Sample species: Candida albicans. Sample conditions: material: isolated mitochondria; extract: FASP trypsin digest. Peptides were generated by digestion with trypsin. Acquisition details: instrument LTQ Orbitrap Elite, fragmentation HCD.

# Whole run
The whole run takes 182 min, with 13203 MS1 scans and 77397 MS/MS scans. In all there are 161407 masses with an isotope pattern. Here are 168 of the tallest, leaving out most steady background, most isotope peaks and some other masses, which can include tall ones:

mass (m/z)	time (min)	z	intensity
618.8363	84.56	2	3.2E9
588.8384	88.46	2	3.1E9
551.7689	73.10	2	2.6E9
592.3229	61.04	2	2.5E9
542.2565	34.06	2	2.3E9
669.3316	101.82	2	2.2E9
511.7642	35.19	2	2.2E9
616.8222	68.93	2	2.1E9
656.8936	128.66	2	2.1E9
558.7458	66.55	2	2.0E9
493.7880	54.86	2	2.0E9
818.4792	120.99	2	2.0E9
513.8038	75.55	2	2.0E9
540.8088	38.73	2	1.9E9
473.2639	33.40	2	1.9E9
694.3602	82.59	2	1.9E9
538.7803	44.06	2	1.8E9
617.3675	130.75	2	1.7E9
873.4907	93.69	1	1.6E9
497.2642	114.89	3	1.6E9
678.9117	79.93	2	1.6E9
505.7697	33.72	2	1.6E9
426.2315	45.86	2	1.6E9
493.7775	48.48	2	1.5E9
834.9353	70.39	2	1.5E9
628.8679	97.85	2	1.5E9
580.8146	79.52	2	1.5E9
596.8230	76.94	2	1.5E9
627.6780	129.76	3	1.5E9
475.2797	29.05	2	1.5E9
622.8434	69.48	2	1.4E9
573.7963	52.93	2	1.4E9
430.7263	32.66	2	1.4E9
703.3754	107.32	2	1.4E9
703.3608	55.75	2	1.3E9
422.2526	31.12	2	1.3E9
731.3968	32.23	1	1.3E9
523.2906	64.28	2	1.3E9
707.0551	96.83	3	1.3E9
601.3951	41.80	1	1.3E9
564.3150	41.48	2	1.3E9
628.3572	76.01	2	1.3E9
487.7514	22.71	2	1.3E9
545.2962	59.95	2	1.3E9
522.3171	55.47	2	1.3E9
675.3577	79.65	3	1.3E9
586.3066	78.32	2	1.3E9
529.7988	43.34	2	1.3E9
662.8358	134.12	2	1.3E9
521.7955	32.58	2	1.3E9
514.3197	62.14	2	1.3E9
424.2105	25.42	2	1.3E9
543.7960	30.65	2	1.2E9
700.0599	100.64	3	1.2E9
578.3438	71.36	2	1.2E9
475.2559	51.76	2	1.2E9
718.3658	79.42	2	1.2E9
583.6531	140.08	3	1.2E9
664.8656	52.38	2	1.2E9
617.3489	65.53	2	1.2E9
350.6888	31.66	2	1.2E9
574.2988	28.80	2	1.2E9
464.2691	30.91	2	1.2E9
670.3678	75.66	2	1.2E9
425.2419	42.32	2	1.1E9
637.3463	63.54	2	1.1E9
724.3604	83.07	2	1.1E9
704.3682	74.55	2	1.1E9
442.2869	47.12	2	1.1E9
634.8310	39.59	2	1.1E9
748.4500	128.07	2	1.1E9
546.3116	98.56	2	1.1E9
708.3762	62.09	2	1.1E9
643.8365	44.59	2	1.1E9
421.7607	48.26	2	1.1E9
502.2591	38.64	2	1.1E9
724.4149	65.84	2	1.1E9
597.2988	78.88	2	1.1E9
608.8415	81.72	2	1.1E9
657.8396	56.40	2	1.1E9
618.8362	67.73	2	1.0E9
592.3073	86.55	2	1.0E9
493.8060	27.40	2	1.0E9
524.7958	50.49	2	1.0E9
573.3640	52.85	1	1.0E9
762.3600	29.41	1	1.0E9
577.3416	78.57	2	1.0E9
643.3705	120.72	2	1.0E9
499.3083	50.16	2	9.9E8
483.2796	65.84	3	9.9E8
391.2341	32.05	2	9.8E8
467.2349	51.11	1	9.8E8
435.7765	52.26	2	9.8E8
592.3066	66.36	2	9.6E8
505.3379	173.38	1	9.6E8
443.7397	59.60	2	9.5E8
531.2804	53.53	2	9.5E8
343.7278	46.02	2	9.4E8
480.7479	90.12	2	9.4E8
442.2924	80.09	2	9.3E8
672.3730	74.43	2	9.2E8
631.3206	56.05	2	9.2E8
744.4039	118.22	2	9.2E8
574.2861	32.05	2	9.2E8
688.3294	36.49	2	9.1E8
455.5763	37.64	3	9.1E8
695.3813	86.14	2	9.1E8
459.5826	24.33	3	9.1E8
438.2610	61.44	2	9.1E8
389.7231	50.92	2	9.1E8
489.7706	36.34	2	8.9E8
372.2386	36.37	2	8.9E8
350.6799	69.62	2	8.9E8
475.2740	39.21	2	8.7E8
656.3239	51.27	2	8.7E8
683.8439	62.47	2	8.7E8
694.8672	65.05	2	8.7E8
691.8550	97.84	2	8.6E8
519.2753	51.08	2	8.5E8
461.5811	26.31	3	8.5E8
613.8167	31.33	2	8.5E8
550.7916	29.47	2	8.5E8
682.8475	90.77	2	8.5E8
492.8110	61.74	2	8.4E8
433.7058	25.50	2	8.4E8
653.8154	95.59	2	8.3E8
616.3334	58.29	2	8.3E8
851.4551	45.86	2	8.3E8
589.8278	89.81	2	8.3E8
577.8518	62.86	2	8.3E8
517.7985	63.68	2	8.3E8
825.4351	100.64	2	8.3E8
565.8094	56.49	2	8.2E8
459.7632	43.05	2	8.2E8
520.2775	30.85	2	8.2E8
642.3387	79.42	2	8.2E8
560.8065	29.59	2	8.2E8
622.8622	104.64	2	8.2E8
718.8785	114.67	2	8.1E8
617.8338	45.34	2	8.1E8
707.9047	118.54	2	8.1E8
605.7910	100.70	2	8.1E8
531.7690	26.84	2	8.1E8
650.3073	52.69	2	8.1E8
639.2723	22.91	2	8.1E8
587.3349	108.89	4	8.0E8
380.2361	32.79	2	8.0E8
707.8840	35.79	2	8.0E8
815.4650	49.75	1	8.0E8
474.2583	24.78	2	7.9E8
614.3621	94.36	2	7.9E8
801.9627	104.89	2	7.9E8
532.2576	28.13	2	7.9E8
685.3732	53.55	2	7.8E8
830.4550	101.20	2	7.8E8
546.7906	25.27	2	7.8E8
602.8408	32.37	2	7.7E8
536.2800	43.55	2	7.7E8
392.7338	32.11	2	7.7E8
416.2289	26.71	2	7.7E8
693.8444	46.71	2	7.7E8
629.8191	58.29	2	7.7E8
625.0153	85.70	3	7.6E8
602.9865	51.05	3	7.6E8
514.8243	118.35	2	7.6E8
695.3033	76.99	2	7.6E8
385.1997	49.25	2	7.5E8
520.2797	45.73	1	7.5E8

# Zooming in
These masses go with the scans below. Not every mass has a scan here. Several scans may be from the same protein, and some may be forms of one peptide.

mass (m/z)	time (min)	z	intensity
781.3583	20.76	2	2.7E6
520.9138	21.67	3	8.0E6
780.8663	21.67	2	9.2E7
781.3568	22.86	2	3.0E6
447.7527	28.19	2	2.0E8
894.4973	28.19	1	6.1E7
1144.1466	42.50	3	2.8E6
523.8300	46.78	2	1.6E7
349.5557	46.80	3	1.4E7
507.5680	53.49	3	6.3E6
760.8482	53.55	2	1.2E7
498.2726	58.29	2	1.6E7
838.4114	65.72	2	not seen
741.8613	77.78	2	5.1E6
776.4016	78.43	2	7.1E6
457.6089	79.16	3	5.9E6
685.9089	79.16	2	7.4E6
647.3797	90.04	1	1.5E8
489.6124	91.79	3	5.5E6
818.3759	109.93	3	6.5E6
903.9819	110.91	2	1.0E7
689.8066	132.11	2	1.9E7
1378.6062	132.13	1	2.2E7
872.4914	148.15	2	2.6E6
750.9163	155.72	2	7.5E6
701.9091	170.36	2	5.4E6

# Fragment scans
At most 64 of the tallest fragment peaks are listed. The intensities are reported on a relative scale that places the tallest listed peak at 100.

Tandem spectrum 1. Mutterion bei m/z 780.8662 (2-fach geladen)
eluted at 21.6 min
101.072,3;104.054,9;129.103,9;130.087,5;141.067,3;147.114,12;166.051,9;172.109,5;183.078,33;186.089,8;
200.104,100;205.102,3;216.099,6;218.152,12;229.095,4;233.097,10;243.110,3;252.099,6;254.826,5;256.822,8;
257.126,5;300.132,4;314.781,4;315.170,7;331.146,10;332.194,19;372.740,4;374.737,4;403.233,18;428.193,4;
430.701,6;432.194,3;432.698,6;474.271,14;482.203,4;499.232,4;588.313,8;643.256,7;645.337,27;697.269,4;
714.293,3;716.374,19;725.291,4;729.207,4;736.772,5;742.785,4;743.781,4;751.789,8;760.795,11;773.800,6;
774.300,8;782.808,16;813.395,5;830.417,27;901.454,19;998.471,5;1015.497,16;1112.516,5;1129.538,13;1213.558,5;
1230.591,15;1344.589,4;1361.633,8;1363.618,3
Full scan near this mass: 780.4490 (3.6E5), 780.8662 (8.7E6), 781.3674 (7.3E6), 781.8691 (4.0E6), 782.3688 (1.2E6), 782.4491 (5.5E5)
Annotation:
147.114 → y1 +K
218.152 → y2 +A
332.194 → y3 +N
403.233 → y4 +A
474.271 → y5 +A
588.313 → y6 +N
645.337 → y7 +G
716.374 → y8 +A
830.417 → y9 +N
901.454 → y10 +A
1015.497 → y11 +N
1129.538 → y12 +N
1230.591 → y13 +T
1361.633 → y14 +M
200.104 → b2 +AQ
331.146 → b3 +M
432.194 → b4 +T
129.103 → y1-18
130.087 → y1-17
315.170 → y3-17
813.395 → y9-17
998.471 → y11-17
1112.516 → y12-17
1213.558 → y13-17
183.078 → b2-17
643.256 → b6-17
714.293 → b7-17
172.109 → a2
186.089 → internal-NA
205.102 → internal-MT-28
216.099 → internal-TN
229.095 → internal-NN
233.097 → internal-MT
243.110 → internal-NAG
257.126 → internal-ANA
300.132 → internal-NNA
101.072 → imm(Q)
104.054 → imm(M)
Best candidate: AQMTNNANAGNAANAK (0.99)
From: Rab family GTPase (YPT1, Q5AI00)

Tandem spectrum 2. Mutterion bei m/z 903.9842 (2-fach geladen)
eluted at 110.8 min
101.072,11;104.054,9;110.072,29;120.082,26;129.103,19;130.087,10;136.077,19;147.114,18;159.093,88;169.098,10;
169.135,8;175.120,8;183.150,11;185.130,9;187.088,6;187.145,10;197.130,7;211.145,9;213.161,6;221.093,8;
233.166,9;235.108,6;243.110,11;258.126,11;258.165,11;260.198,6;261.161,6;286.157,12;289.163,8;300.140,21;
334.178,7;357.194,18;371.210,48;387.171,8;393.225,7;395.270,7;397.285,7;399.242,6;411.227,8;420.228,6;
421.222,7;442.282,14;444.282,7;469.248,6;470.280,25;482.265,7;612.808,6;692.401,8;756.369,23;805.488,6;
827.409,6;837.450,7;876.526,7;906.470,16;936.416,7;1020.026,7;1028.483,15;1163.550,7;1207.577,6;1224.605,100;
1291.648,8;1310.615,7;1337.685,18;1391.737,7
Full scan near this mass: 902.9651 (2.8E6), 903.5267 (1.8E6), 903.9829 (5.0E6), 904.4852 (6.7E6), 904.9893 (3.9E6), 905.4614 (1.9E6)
Annotation:
175.120 → y1 +R
289.163 → y2 +N
756.369 → y7
827.409 → y8 +A
1028.483 → y10 +SN
1224.605 → y12 +PV
612.808 → y12(2+)
1337.685 → y13 +L
185.130 → b2 +LA
371.210 → b3 +W
470.280 → b4 +V
1207.577 → y12-17
442.282 → a4
169.098 → internal-AP
169.135 → internal-PV-28
183.150 → internal-LP-28
197.130 → internal-PV
211.145 → internal-LP
213.161 → internal-VL
258.126 → internal-AW
286.157 → internal-WV
357.194 → internal-AWV
399.242 → internal-WVL
159.093 → imm(W)
Best candidate: LAWVLPVSNAPSGPENR (0.99)
From: Glucosamine/galactosamine-6-phosphate isomerase domain-containing protein (CAALFM_C209970CA, Q59YH1)

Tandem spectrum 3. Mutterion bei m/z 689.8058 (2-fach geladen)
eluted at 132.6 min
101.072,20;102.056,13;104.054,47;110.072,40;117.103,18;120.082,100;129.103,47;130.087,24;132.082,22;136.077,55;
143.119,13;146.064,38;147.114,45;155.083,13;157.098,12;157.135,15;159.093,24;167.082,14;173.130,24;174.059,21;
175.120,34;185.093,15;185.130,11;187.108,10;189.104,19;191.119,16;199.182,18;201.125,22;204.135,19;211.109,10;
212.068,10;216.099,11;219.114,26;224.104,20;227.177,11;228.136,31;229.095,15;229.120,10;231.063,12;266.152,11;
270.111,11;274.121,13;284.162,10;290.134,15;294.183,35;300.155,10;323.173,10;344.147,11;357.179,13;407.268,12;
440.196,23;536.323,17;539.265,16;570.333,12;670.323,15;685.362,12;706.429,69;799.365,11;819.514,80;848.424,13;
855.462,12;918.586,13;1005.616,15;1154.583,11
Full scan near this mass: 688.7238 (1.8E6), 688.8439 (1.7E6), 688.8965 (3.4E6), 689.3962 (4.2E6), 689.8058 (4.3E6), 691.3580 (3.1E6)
Annotation:
147.114 → y1 +K
294.183 → y2 +F
407.268 → y3 +L
570.333 → y4 +Y
685.362 → y5 +D
848.424 → y6 +Y
174.059 → b1 +(ac)-M
129.103 → y1-18
130.087 → y1-17
146.064 → a1
102.056 → imm(E)
104.054 → imm(M)
120.082 → imm(F)
136.077 → imm(Y)
Best candidate: (ac)-MNNEYDYLFK (0.99)
From: Rab family GTPase (YPT1, Q5AI00)

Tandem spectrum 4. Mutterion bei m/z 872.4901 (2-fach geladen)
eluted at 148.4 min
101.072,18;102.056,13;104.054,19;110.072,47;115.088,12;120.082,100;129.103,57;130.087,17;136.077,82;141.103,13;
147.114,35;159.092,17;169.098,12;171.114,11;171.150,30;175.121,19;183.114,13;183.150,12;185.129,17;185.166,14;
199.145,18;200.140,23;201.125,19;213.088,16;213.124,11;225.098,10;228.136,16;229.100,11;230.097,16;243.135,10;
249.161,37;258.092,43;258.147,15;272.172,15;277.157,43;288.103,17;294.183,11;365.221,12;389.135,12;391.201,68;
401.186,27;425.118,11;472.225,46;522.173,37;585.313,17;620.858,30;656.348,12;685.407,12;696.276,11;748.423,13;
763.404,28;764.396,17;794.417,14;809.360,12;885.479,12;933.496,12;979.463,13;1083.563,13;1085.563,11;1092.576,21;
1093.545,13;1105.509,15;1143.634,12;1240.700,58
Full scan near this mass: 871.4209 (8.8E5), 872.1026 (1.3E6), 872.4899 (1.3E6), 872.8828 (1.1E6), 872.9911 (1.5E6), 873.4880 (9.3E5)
Annotation:
147.114 → y1 +K
763.404 → y7
1240.700 → y12
620.858 → y12(2+)
277.157 → b2 +YL
391.201 → b3 +N
129.103 → y1-18
130.087 → y1-17
249.161 → a2
365.221 → internal-PPIG
120.082 → imm(F)
136.077 → imm(Y)
Best candidate: YLNIPPIGIPDAVFSK (0.85) / another sequence or form (0.15)
From: Msu1p (MSU1, A0A1D8PI61)

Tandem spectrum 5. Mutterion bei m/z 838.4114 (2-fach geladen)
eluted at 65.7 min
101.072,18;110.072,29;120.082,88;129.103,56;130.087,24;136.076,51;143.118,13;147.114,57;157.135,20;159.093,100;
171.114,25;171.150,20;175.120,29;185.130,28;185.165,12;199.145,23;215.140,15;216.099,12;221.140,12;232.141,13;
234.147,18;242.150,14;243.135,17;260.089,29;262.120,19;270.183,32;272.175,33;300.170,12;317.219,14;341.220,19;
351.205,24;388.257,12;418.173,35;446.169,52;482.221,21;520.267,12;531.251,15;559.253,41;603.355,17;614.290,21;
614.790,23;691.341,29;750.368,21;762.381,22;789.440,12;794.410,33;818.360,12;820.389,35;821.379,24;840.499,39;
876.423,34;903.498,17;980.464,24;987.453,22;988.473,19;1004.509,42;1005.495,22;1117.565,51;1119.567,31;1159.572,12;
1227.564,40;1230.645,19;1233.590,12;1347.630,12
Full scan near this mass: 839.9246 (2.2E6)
Annotation:
147.114 → y1 +K
234.147 → y2 +S
691.341 → y7
762.381 → y8 +A
876.423 → y9 +N
1117.565 → y11 +IQ
1230.645 → y12 +I
260.089 → b3 +SGD
446.169 → b4 +W
559.253 → b5 +I
129.103 → y1-18
130.087 → y1-17
987.453 → y10-17
418.173 → a4
101.072 → imm(Q)
159.093 → imm(W)
Best candidate: SGDWIIQNAGNSQASK (0.99)
From: enoyl-[acyl-carrier-protein] reductase (MRF1, Q59TU5)

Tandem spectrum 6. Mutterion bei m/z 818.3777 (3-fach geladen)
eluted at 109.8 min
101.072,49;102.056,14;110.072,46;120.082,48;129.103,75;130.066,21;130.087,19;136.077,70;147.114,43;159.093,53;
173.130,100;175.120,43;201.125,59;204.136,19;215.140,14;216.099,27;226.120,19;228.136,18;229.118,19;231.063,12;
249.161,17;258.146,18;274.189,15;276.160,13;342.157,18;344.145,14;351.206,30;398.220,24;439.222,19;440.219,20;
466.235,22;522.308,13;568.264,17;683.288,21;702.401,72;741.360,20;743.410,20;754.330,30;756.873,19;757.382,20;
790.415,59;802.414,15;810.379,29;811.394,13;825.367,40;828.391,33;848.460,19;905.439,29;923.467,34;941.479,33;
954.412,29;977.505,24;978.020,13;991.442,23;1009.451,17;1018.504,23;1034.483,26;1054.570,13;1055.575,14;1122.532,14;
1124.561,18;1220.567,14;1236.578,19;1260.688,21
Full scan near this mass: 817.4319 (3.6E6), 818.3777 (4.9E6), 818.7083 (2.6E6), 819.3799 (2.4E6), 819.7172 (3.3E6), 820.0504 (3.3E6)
Annotation:
147.114 → y1 +K
276.160 → y2 +E
439.222 → y3 +Y
568.264 → y4 +E
683.288 → y5 +D
754.330 → y6 +A
825.367 → y7 +A
954.412 → y8 +E
398.220 → b3 +IFH
741.360 → b6 +VDE
828.391 → b7 +S
941.479 → b8 +L
1054.570 → b9 +I
129.103 → y1-18
130.087 → y1-17
258.146 → y2-18
810.379 → b7-18
923.467 → b8-18
344.145 → internal-VDE
101.072 → imm(Q)
102.056 → imm(E)
110.072 → imm(H)
120.082 → imm(F)
136.077 → imm(Y)
1055.575 → b9 isotope
Best candidate: IFHVDESLIDDSQEAADEYEK (0.99)
From: Glucosamine/galactosamine-6-phosphate isomerase domain-containing protein (CAALFM_C209970CA, Q59YH1)

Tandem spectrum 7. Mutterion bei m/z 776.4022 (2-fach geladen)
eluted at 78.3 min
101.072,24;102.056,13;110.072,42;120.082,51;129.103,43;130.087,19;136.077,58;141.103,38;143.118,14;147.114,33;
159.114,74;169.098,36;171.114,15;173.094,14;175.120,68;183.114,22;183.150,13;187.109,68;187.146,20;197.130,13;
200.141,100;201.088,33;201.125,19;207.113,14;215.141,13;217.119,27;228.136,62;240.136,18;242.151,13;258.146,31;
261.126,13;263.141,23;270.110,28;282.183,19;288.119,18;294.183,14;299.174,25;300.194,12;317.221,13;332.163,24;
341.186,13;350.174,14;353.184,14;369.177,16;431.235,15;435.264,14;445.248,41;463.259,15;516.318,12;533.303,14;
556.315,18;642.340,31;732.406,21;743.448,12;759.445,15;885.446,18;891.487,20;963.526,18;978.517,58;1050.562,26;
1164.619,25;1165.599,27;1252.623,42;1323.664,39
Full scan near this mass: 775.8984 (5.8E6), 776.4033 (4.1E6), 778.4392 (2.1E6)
Annotation: no assignments
Best candidate: unassigned

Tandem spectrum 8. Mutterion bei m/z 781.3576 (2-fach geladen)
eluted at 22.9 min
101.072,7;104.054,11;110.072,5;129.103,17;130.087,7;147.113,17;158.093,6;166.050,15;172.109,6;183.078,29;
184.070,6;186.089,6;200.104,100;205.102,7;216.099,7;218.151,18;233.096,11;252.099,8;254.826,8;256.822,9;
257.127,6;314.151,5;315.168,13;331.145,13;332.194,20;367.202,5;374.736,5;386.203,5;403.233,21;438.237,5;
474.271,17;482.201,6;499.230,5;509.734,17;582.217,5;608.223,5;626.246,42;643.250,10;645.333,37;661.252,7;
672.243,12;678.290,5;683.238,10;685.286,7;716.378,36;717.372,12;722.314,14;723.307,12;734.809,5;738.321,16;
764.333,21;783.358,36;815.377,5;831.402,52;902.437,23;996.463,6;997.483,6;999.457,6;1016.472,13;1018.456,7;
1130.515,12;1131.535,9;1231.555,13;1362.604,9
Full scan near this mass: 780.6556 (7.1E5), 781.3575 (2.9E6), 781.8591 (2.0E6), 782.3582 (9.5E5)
Against scan 1, the neutral mass is about 0.98 Da heavier. The peaks in common include that scan's b3, y1, y2, y3, y4, y5, y7 and y8. Moved by the same mass: scan 1's y9 to 831.402, y10 to 902.437, y11 to 1016.472, y12 to 1130.515, y13 to 1231.555.
Annotation:
147.113 → y1 +K
218.151 → y2 +A
332.194 → y3 +N
403.233 → y4 +A
474.271 → y5 +A
645.333 → y7 +GN
716.378 → y8 +A
831.402 → y9 +N(deam)
902.437 → y10 +A
1016.472 → y11 +N
1130.515 → y12 +N
1231.555 → y13 +T
1362.604 → y14 +M
200.104 → b2 +AQ
331.145 → b3 +M
129.103 → y1-18
130.087 → y1-17
315.168 → y3-17
386.203 → y4-17
999.457 → y11-17
183.078 → b2-17
643.250 → b6-17
172.109 → a2
158.093 → internal-NA-28
186.089 → internal-NA
205.102 → internal-MT-28
216.099 → internal-TN
233.096 → internal-MT
257.127 → internal-NAA
101.072 → imm(Q)
104.054 → imm(M)
Best candidate: AQMTNNAN(deam)AGNAANAK (0.99)
From: Rab family GTPase (YPT1, Q5AI00)

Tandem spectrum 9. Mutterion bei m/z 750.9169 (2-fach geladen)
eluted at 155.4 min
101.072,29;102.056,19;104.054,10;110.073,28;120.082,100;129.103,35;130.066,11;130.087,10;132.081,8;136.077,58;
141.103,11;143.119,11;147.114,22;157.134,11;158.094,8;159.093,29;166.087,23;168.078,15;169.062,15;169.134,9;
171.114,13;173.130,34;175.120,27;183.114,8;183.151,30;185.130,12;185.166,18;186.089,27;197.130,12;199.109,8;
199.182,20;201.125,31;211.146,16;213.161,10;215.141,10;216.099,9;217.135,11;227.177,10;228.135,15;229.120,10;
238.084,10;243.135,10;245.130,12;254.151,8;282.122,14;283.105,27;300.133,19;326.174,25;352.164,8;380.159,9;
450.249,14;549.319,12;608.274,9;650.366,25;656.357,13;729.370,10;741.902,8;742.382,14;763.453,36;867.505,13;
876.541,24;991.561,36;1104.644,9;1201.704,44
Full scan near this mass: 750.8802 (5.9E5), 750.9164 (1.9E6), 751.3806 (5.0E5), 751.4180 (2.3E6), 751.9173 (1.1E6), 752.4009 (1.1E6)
Annotation:
175.120 → y1 +R
450.249 → y3 +FQ
549.319 → y4 +V
650.366 → y5 +T
763.453 → y6 +L
876.541 → y7 +I
991.561 → y8 +D
1104.644 → y9 +L
1201.704 → y10 +P
186.089 → b2 +QG
300.133 → b3 +N
168.078 → b2-18
169.062 → b2-17
282.122 → b3-18
283.105 → b3-17
380.159 → b4-17
608.274 → b6-17
101.072 → a1
158.094 → a2
173.130 → internal-TV-28
183.114 → internal-TV-18
183.151 → internal-PL-28
197.130 → internal-LT-18
199.182 → internal-IL-28
201.125 → internal-TV
211.146 → internal-PL
215.141 → internal-LT
227.177 → internal-IL
229.120 → internal-LD
326.174 → internal-PLD
120.082 → imm(F)
Best candidate: QGNPLDILTVFQR (0.99)
From: Transcription elongation factor SPT5 (SPT5, Q5ALX3)

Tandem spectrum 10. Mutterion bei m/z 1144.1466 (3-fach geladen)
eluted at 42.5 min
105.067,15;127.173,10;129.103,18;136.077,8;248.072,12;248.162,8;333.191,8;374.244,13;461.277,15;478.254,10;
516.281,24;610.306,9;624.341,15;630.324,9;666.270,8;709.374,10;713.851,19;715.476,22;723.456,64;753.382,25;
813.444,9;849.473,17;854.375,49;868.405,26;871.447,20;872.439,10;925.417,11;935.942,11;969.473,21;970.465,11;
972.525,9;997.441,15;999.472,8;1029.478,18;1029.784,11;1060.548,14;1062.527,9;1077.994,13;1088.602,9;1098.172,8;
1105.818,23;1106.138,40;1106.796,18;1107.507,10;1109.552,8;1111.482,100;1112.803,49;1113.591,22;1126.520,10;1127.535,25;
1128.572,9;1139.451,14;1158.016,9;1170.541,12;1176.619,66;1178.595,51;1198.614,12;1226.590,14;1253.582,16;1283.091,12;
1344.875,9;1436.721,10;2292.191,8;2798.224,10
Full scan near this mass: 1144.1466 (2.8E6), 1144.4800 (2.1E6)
Annotation: no assignments
Best candidate: none found

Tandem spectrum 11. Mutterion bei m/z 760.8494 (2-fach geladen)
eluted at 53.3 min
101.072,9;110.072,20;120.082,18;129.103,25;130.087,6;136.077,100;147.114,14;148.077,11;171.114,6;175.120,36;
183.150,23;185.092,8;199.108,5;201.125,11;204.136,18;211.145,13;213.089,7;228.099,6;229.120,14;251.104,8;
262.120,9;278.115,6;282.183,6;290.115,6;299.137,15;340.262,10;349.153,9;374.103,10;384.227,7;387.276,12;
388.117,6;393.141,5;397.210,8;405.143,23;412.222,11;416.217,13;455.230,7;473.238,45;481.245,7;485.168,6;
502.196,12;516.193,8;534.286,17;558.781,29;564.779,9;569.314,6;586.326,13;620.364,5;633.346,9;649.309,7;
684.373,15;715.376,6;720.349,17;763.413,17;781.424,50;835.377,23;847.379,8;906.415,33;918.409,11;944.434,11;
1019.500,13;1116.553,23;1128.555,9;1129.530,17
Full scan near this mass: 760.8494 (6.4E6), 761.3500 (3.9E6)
Annotation:
147.114 → y1 +K
204.136 → y2 +G
416.217 → y4 +PD
473.238 → y5 +G
586.326 → y6 +I
944.434 → y9 +NDE
229.120 → b2 +LD
129.103 → y1-18
130.087 → y1-17
455.230 → y5-18
201.125 → a2
349.153 → internal-YGQ
397.210 → internal-EIGP
101.072 → imm(Q)
136.077 → imm(Y)
Best candidate: LDYGQNDEIGPDGK (0.99)
From: Transcription elongation factor SPT5 (SPT5, Q5ALX3)

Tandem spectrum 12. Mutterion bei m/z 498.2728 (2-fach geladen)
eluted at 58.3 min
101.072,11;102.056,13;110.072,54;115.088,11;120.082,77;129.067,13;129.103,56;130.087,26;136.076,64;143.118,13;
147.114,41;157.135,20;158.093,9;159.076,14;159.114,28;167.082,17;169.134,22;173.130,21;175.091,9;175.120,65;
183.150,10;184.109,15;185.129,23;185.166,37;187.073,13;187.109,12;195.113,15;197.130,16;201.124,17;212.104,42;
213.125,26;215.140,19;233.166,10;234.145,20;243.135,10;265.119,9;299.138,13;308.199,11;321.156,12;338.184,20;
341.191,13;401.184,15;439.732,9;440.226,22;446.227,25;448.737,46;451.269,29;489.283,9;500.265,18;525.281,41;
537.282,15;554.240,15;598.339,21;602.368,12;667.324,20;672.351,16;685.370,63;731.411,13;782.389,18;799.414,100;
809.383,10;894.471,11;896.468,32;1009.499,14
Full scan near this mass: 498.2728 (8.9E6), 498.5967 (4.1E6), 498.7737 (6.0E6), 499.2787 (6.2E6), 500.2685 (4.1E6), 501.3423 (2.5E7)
Annotation:
175.120 → y1 +R
338.184 → y2 +Y
451.269 → y3 +I
598.339 → y4 +F
685.370 → y5 +S
799.414 → y6 +N
896.468 → y7 +P
448.737 → y7(2+)
197.130 → b2 +VP
158.093 → y1-17
321.156 → y2-17
782.389 → y6-17
439.732 → y7-18(2+)
440.226 → y7-17(2+)
169.134 → a2
184.109 → internal-PN-28
212.104 → internal-PN
299.138 → internal-PNS
120.082 → imm(F)
136.076 → imm(Y)
Best candidate: VPNSFIYR (0.99)
From: Transcription elongation factor SPT5 (SPT5, Q5ALX3)

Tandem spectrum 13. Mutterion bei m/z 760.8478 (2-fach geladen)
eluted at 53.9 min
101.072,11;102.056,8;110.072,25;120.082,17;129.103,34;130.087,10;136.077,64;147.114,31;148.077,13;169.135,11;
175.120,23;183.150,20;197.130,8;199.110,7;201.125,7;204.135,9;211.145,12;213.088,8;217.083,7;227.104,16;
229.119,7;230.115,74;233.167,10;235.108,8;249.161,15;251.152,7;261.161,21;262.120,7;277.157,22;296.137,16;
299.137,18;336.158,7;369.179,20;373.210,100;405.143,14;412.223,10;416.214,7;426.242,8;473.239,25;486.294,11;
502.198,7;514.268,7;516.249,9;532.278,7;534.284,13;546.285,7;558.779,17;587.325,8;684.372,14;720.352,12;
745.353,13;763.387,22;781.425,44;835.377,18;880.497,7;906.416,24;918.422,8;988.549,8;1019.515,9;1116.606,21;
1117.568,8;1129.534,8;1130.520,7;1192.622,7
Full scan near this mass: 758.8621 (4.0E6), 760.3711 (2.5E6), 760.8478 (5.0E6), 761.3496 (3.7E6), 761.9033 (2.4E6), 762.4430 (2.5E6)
Same precursor as scan 11. Shared peaks include that scan's b2, y1, y2, y4 and y5.
Annotation:
147.114 → y1 +K
204.135 → y2 +G
416.214 → y4 +PD
473.239 → y5 +G
229.119 → b2 +LD
129.103 → y1-18
130.087 → y1-17
201.125 → a2
101.072 → imm(Q)
102.056 → imm(E)
136.077 → imm(Y)
Best candidate: LDYGQNDEIGPDGK (0.90)
From: Transcription elongation factor SPT5 (SPT5, Q5ALX3)

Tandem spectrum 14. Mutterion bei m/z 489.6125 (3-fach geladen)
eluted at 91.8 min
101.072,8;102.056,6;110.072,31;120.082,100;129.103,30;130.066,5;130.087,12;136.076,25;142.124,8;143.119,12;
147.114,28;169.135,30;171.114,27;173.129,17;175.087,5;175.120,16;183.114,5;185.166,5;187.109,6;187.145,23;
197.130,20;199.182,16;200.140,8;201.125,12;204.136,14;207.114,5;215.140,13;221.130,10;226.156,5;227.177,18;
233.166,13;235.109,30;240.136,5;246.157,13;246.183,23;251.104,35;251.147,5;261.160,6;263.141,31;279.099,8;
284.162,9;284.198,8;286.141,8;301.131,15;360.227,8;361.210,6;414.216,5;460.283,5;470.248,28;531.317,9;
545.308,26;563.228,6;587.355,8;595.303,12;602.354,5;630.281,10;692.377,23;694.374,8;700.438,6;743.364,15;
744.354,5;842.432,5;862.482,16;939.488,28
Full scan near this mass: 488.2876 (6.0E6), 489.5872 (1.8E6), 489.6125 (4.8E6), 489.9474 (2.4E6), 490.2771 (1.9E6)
Annotation:
175.120 → y1 +R
246.157 → y2 +A
470.248 → y4 +HS
630.281 → y5 +C(cam)
743.364 → y6 +I
842.432 → y7 +V
939.488 → y8 +P
215.140 → b2 +IT
197.130 → b2-18
187.145 → a2
110.072 → imm(H)
Best candidate: ITLSIPVIC(cam)HSAR (0.99)
From: Glucosamine/galactosamine-6-phosphate isomerase domain-containing protein (CAALFM_C209970CA, Q59YH1)
Probably mixed in: DFYHLSTAAVDVK (3+), giving y1 147.114, y2 246.183, y3 361.210, y5 531.317, b4 563.228, y6 602.354

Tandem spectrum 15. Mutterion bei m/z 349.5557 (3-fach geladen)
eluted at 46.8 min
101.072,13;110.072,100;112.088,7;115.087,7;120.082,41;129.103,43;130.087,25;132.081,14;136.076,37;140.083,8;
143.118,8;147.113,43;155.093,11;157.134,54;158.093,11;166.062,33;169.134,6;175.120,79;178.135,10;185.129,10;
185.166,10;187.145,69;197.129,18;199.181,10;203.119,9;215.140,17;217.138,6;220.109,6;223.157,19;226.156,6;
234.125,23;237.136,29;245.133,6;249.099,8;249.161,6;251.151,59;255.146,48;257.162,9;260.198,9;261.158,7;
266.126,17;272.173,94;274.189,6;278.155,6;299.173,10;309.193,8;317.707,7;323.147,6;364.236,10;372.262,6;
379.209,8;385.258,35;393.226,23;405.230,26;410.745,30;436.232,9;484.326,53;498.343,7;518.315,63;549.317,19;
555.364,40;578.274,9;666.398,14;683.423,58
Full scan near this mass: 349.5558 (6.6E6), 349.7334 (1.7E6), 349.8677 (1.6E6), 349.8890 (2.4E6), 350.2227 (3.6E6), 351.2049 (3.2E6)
Annotation:
175.120 → y1 +R
272.173 → y2 +P
385.258 → y3 +L
498.343 → y4 +L
555.364 → y5 +G
683.423 → y6 +Q
410.745 → y7(2+) +H
364.236 → b3 +ILH
549.317 → b5 +QG
158.093 → y1-17
255.146 → y2-17
666.398 → y6-17
199.181 → a2
299.173 → internal-QGL
323.147 → internal-HQG
379.209 → internal-LHQ
436.232 → internal-LHQG
101.072 → imm(Q)
110.072 → imm(H)
112.088 → imm(R-17)
Best candidate: ILHQGLLPR (0.99)
From: Glucosamine/galactosamine-6-phosphate isomerase domain-containing protein (CAALFM_C209970CA, Q59YH1)

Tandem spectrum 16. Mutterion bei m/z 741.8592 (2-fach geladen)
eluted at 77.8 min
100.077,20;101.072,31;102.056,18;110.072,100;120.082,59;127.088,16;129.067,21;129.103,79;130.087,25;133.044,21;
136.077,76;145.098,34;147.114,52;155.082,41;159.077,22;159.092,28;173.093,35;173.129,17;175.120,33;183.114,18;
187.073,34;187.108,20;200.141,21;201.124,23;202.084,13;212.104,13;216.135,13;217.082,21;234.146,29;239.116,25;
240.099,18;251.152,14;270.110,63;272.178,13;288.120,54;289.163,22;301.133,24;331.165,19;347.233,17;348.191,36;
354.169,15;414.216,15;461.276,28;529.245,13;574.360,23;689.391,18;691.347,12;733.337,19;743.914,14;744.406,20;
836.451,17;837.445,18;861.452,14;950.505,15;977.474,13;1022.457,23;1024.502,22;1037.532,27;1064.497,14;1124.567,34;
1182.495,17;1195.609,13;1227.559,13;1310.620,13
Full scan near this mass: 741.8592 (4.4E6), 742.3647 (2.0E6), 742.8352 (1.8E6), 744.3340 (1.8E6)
Annotation:
147.114 → y1 +K
234.146 → y2 +S
348.191 → y3 +N
461.276 → y4 +L
574.360 → y5 +L
689.391 → y6 +D
836.451 → y7 +F
950.505 → y8 +N
1037.532 → y9 +S
1124.567 → y10 +S
1195.609 → y11 +A
1310.620 → y12 +D
173.093 → b2 +AT
288.120 → b3 +D
1022.457 → b10
129.103 → y1-18
130.087 → y1-17
216.135 → y2-18
331.165 → y3-17
155.082 → b2-18
270.110 → b3-18
145.098 → a2
159.077 → internal-AS
187.073 → internal-DA
202.084 → internal-SN
217.082 → internal-TD
120.082 → imm(F)
Best candidate: ATDASSNFDLLNSK (0.99)
From: Transcription elongation factor SPT5 (SPT5, Q5ALX3)

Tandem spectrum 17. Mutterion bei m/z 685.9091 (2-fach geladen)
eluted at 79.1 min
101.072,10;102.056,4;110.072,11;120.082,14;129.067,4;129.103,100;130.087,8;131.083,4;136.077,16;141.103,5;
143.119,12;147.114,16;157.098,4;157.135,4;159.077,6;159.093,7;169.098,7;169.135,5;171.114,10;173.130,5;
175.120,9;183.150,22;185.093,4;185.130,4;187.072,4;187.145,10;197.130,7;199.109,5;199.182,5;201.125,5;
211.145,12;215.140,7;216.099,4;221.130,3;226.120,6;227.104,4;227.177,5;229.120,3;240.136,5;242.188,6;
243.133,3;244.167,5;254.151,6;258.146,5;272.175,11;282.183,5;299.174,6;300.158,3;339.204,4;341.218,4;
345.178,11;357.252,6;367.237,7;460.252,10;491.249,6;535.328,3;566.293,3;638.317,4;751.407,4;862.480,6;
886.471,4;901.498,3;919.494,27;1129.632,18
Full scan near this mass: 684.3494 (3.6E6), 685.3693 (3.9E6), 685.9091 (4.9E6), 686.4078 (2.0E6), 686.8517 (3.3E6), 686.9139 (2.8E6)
Annotation:
147.114 → y1 +K
491.249 → y4 +SEQ
638.317 → y5 +F
751.407 → y6 +L
919.494 → y8 +PA
460.252 → y8(2+)
1129.632 → y10 +PL
242.188 → b2 +IK
129.103 → y1-18
130.087 → y1-17
258.146 → y2-17
282.183 → internal-LPA
101.072 → imm(Q)
102.056 → imm(E)
120.082 → imm(F)
Best candidate: IKPLPALFSEQK (0.99)
From: Transcription elongation factor SPT5 (SPT5, Q5ALX3)

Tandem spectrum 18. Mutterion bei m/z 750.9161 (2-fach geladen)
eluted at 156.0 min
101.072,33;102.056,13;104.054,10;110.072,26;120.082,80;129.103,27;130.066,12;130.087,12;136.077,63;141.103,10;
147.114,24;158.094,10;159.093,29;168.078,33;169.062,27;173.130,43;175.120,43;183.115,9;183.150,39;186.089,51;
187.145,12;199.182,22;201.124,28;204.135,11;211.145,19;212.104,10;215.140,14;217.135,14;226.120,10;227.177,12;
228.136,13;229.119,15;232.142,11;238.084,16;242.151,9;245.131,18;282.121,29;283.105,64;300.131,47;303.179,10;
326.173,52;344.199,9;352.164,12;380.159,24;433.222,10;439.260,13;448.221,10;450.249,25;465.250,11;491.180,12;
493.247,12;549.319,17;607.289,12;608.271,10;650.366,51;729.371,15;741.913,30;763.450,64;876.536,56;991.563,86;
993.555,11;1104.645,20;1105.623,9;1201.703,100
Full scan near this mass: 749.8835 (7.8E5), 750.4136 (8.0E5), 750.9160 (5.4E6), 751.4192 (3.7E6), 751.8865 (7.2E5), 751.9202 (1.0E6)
The same precursor as scan 9. Shared peaks include scan 9's y3, y4, y5, y6, y7, y8, y9 and y10.
Annotation:
175.120 → y1 +R
303.179 → y2 +Q
450.249 → y3 +F
549.319 → y4 +V
650.366 → y5 +T
763.450 → y6 +L
876.536 → y7 +I
991.563 → y8 +D
1104.645 → y9 +L
1201.703 → y10 +P
186.089 → b2 +QG
300.131 → b3 +N
433.222 → y3-17
168.078 → b2-18
169.062 → b2-17
282.121 → b3-18
283.105 → b3-17
380.159 → b4-17
493.247 → b5-17
607.289 → b6-18
608.271 → b6-17
101.072 → a1
158.094 → a2
741.913 → prec-18(2+)
173.130 → internal-TV-28
183.115 → internal-TV-18
183.150 → internal-PL-28
187.145 → internal-LT-28
199.182 → internal-IL-28
201.124 → internal-TV
211.145 → internal-PL
212.104 → internal-NP
215.140 → internal-LT
227.177 → internal-IL
229.119 → internal-LD
326.173 → internal-PLD
439.260 → internal-PLDI
120.082 → imm(F)
Best candidate: QGNPLDILTVFQR (0.99)
From: Transcription elongation factor SPT5 (SPT5, Q5ALX3)

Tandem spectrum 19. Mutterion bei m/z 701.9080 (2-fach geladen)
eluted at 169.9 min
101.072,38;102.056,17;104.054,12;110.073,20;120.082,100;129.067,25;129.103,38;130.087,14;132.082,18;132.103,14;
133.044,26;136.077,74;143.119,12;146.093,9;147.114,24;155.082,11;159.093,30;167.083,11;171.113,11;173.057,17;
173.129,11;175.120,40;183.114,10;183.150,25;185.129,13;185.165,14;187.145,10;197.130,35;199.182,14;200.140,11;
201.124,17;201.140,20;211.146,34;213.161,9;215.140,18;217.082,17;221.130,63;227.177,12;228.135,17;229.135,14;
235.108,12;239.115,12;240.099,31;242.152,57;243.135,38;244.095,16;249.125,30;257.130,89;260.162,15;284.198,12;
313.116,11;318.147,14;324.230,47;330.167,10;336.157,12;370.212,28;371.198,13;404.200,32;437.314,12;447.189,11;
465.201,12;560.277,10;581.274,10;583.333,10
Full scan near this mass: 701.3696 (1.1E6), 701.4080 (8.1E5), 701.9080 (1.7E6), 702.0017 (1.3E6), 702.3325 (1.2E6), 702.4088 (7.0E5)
Annotation: no assignments
Best candidate: none found

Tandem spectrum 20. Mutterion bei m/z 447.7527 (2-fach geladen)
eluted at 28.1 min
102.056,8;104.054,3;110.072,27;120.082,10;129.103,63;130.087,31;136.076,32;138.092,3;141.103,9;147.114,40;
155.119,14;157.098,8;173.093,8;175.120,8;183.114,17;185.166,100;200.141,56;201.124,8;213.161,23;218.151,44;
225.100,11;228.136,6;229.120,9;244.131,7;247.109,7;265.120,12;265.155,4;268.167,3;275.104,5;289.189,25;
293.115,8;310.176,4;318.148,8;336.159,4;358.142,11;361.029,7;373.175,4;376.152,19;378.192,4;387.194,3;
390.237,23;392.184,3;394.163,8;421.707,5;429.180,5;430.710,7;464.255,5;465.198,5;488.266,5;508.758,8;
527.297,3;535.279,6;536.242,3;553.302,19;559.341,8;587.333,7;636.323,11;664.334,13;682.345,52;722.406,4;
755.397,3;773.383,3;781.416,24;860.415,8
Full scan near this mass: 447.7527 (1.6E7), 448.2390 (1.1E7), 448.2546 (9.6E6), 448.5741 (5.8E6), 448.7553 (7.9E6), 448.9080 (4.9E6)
Annotation:
147.114 → y1 +K
218.151 → y2 +A
289.189 → y3 +A
390.237 → y4 +T
553.302 → y5 +Y
682.345 → y6 +E
781.416 → y7 +V
213.161 → b2 +IV
129.103 → y1-18
130.087 → y1-17
200.141 → y2-18
201.124 → y2-17
664.334 → y6-18
185.166 → a2
173.093 → internal-TA
229.120 → internal-VE
244.131 → internal-TAA
247.109 → internal-YT-18
265.120 → internal-YT
275.104 → internal-EY-18
293.115 → internal-EY
318.148 → internal-YTA-18
336.159 → internal-YTA
376.152 → internal-EYT-18
392.184 → internal-VEY
394.163 → internal-EYT
465.198 → internal-EYTA
102.056 → imm(E)
136.076 → imm(Y)
Best candidate: IVEYTAAK (0.99)
From: Rab family GTPase (YPT1, Q5AI00)

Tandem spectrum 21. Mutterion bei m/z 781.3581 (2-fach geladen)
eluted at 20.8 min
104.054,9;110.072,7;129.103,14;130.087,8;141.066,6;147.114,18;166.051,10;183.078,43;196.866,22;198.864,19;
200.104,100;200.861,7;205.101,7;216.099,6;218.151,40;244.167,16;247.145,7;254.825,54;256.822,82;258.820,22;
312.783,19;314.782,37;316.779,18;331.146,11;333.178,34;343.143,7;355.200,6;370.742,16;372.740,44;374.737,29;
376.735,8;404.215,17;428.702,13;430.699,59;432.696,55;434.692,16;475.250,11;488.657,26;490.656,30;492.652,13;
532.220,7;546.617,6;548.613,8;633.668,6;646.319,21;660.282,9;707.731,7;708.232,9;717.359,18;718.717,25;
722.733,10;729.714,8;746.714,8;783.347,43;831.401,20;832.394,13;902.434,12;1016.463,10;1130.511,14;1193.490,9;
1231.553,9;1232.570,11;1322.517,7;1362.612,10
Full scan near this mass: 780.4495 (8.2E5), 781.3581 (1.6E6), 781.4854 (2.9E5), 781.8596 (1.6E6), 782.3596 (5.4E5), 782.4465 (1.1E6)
The same precursor as scan 8, but 2 min earlier. A modification may sit on another residue here, which would move the fragments between the two sites. The peaks in common include that scan's b3, y1, y2, y9, y10, y12, y13 and y14.
Annotation:
147.114 → y1 +K
218.151 → y2 +A
333.178 → y3 +N(deam)
404.215 → y4 +A
475.250 → y5 +A
646.319 → y7 +GN
717.359 → y8 +A
831.401 → y9 +N
902.434 → y10 +A
1130.511 → y12 +NN
1231.553 → y13 +T
1362.612 → y14 +M
200.104 → b2 +AQ
331.146 → b3 +M
660.282 → b6 +TNN
129.103 → y1-18
130.087 → y1-17
183.078 → b2-17
104.054 → imm(M)
Best candidate: AQMTNNANAGNAAN(deam)AK (0.99)
From: Rab family GTPase (YPT1, Q5AI00)

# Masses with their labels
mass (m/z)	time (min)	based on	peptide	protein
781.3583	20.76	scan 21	AQMTNNANAGNAAN(deam)AK	YPT1
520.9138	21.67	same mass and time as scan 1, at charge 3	AQMTNNANAGNAANAK	YPT1
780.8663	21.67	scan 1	AQMTNNANAGNAANAK	YPT1
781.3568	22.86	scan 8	AQMTNNAN(deam)AGNAANAK	YPT1
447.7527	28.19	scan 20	IVEYTAAK	YPT1
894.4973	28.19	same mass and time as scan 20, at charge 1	IVEYTAAK	YPT1
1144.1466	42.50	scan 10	unassigned	-
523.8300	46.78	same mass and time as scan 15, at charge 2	ILHQGLLPR	Glucosamine/galactosamine-6-phosphate isomerase domain-containing protein (Q59YH1)
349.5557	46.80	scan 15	ILHQGLLPR	Glucosamine/galactosamine-6-phosphate isomerase domain-containing protein (Q59YH1)
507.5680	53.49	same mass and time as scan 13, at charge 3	LDYGQNDEIGPDGK	SPT5
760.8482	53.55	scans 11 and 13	LDYGQNDEIGPDGK	SPT5
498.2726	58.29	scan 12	VPNSFIYR	SPT5
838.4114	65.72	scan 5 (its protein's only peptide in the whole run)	SGDWIIQNAGNSQASK	MRF1 (rests on one peptide)
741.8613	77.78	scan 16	ATDASSNFDLLNSK	SPT5
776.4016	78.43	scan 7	unassigned	-
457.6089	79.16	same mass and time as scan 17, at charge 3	IKPLPALFSEQK	SPT5
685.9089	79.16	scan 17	IKPLPALFSEQK	SPT5
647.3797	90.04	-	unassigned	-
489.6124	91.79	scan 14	ITLSIPVIC(cam)HSAR	Glucosamine/galactosamine-6-phosphate isomerase domain-containing protein (Q59YH1)
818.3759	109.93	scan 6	IFHVDESLIDDSQEAADEYEK	Glucosamine/galactosamine-6-phosphate isomerase domain-containing protein (Q59YH1)
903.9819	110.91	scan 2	LAWVLPVSNAPSGPENR	Glucosamine/galactosamine-6-phosphate isomerase domain-containing protein (Q59YH1)
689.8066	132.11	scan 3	(ac)-MNNEYDYLFK	YPT1
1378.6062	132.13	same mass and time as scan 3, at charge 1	(ac)-MNNEYDYLFK	YPT1
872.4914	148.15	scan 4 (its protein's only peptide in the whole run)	YLNIPPIGIPDAVFSK	MSU1 (rests on one peptide)
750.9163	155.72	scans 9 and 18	QGNPLDILTVFQR	SPT5
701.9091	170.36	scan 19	unassigned	-

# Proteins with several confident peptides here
- Scans 1, 3, 8, 20 and 21: 3 peptides of Rab family GTPase (YPT1, Q5AI00). These scans cover residues 1-10, 130-137 and 171-186 of its 207 residues.
- Scans 2, 6, 14 and 15: 4 peptides of Glucosamine/galactosamine-6-phosphate isomerase domain-containing protein (CAALFM_C209970CA, Q59YH1). These scans cover residues 130-138, 185-205 and 250-279 of its 347 residues.
- Scans 9, 11, 12, 13, 16, 17 and 18: 5 peptides of Transcription elongation factor SPT5 (SPT5, Q5ALX3). These scans cover residues 241-253, 345-358, 364-375, 389-396 and 566-579 of its 956 residues.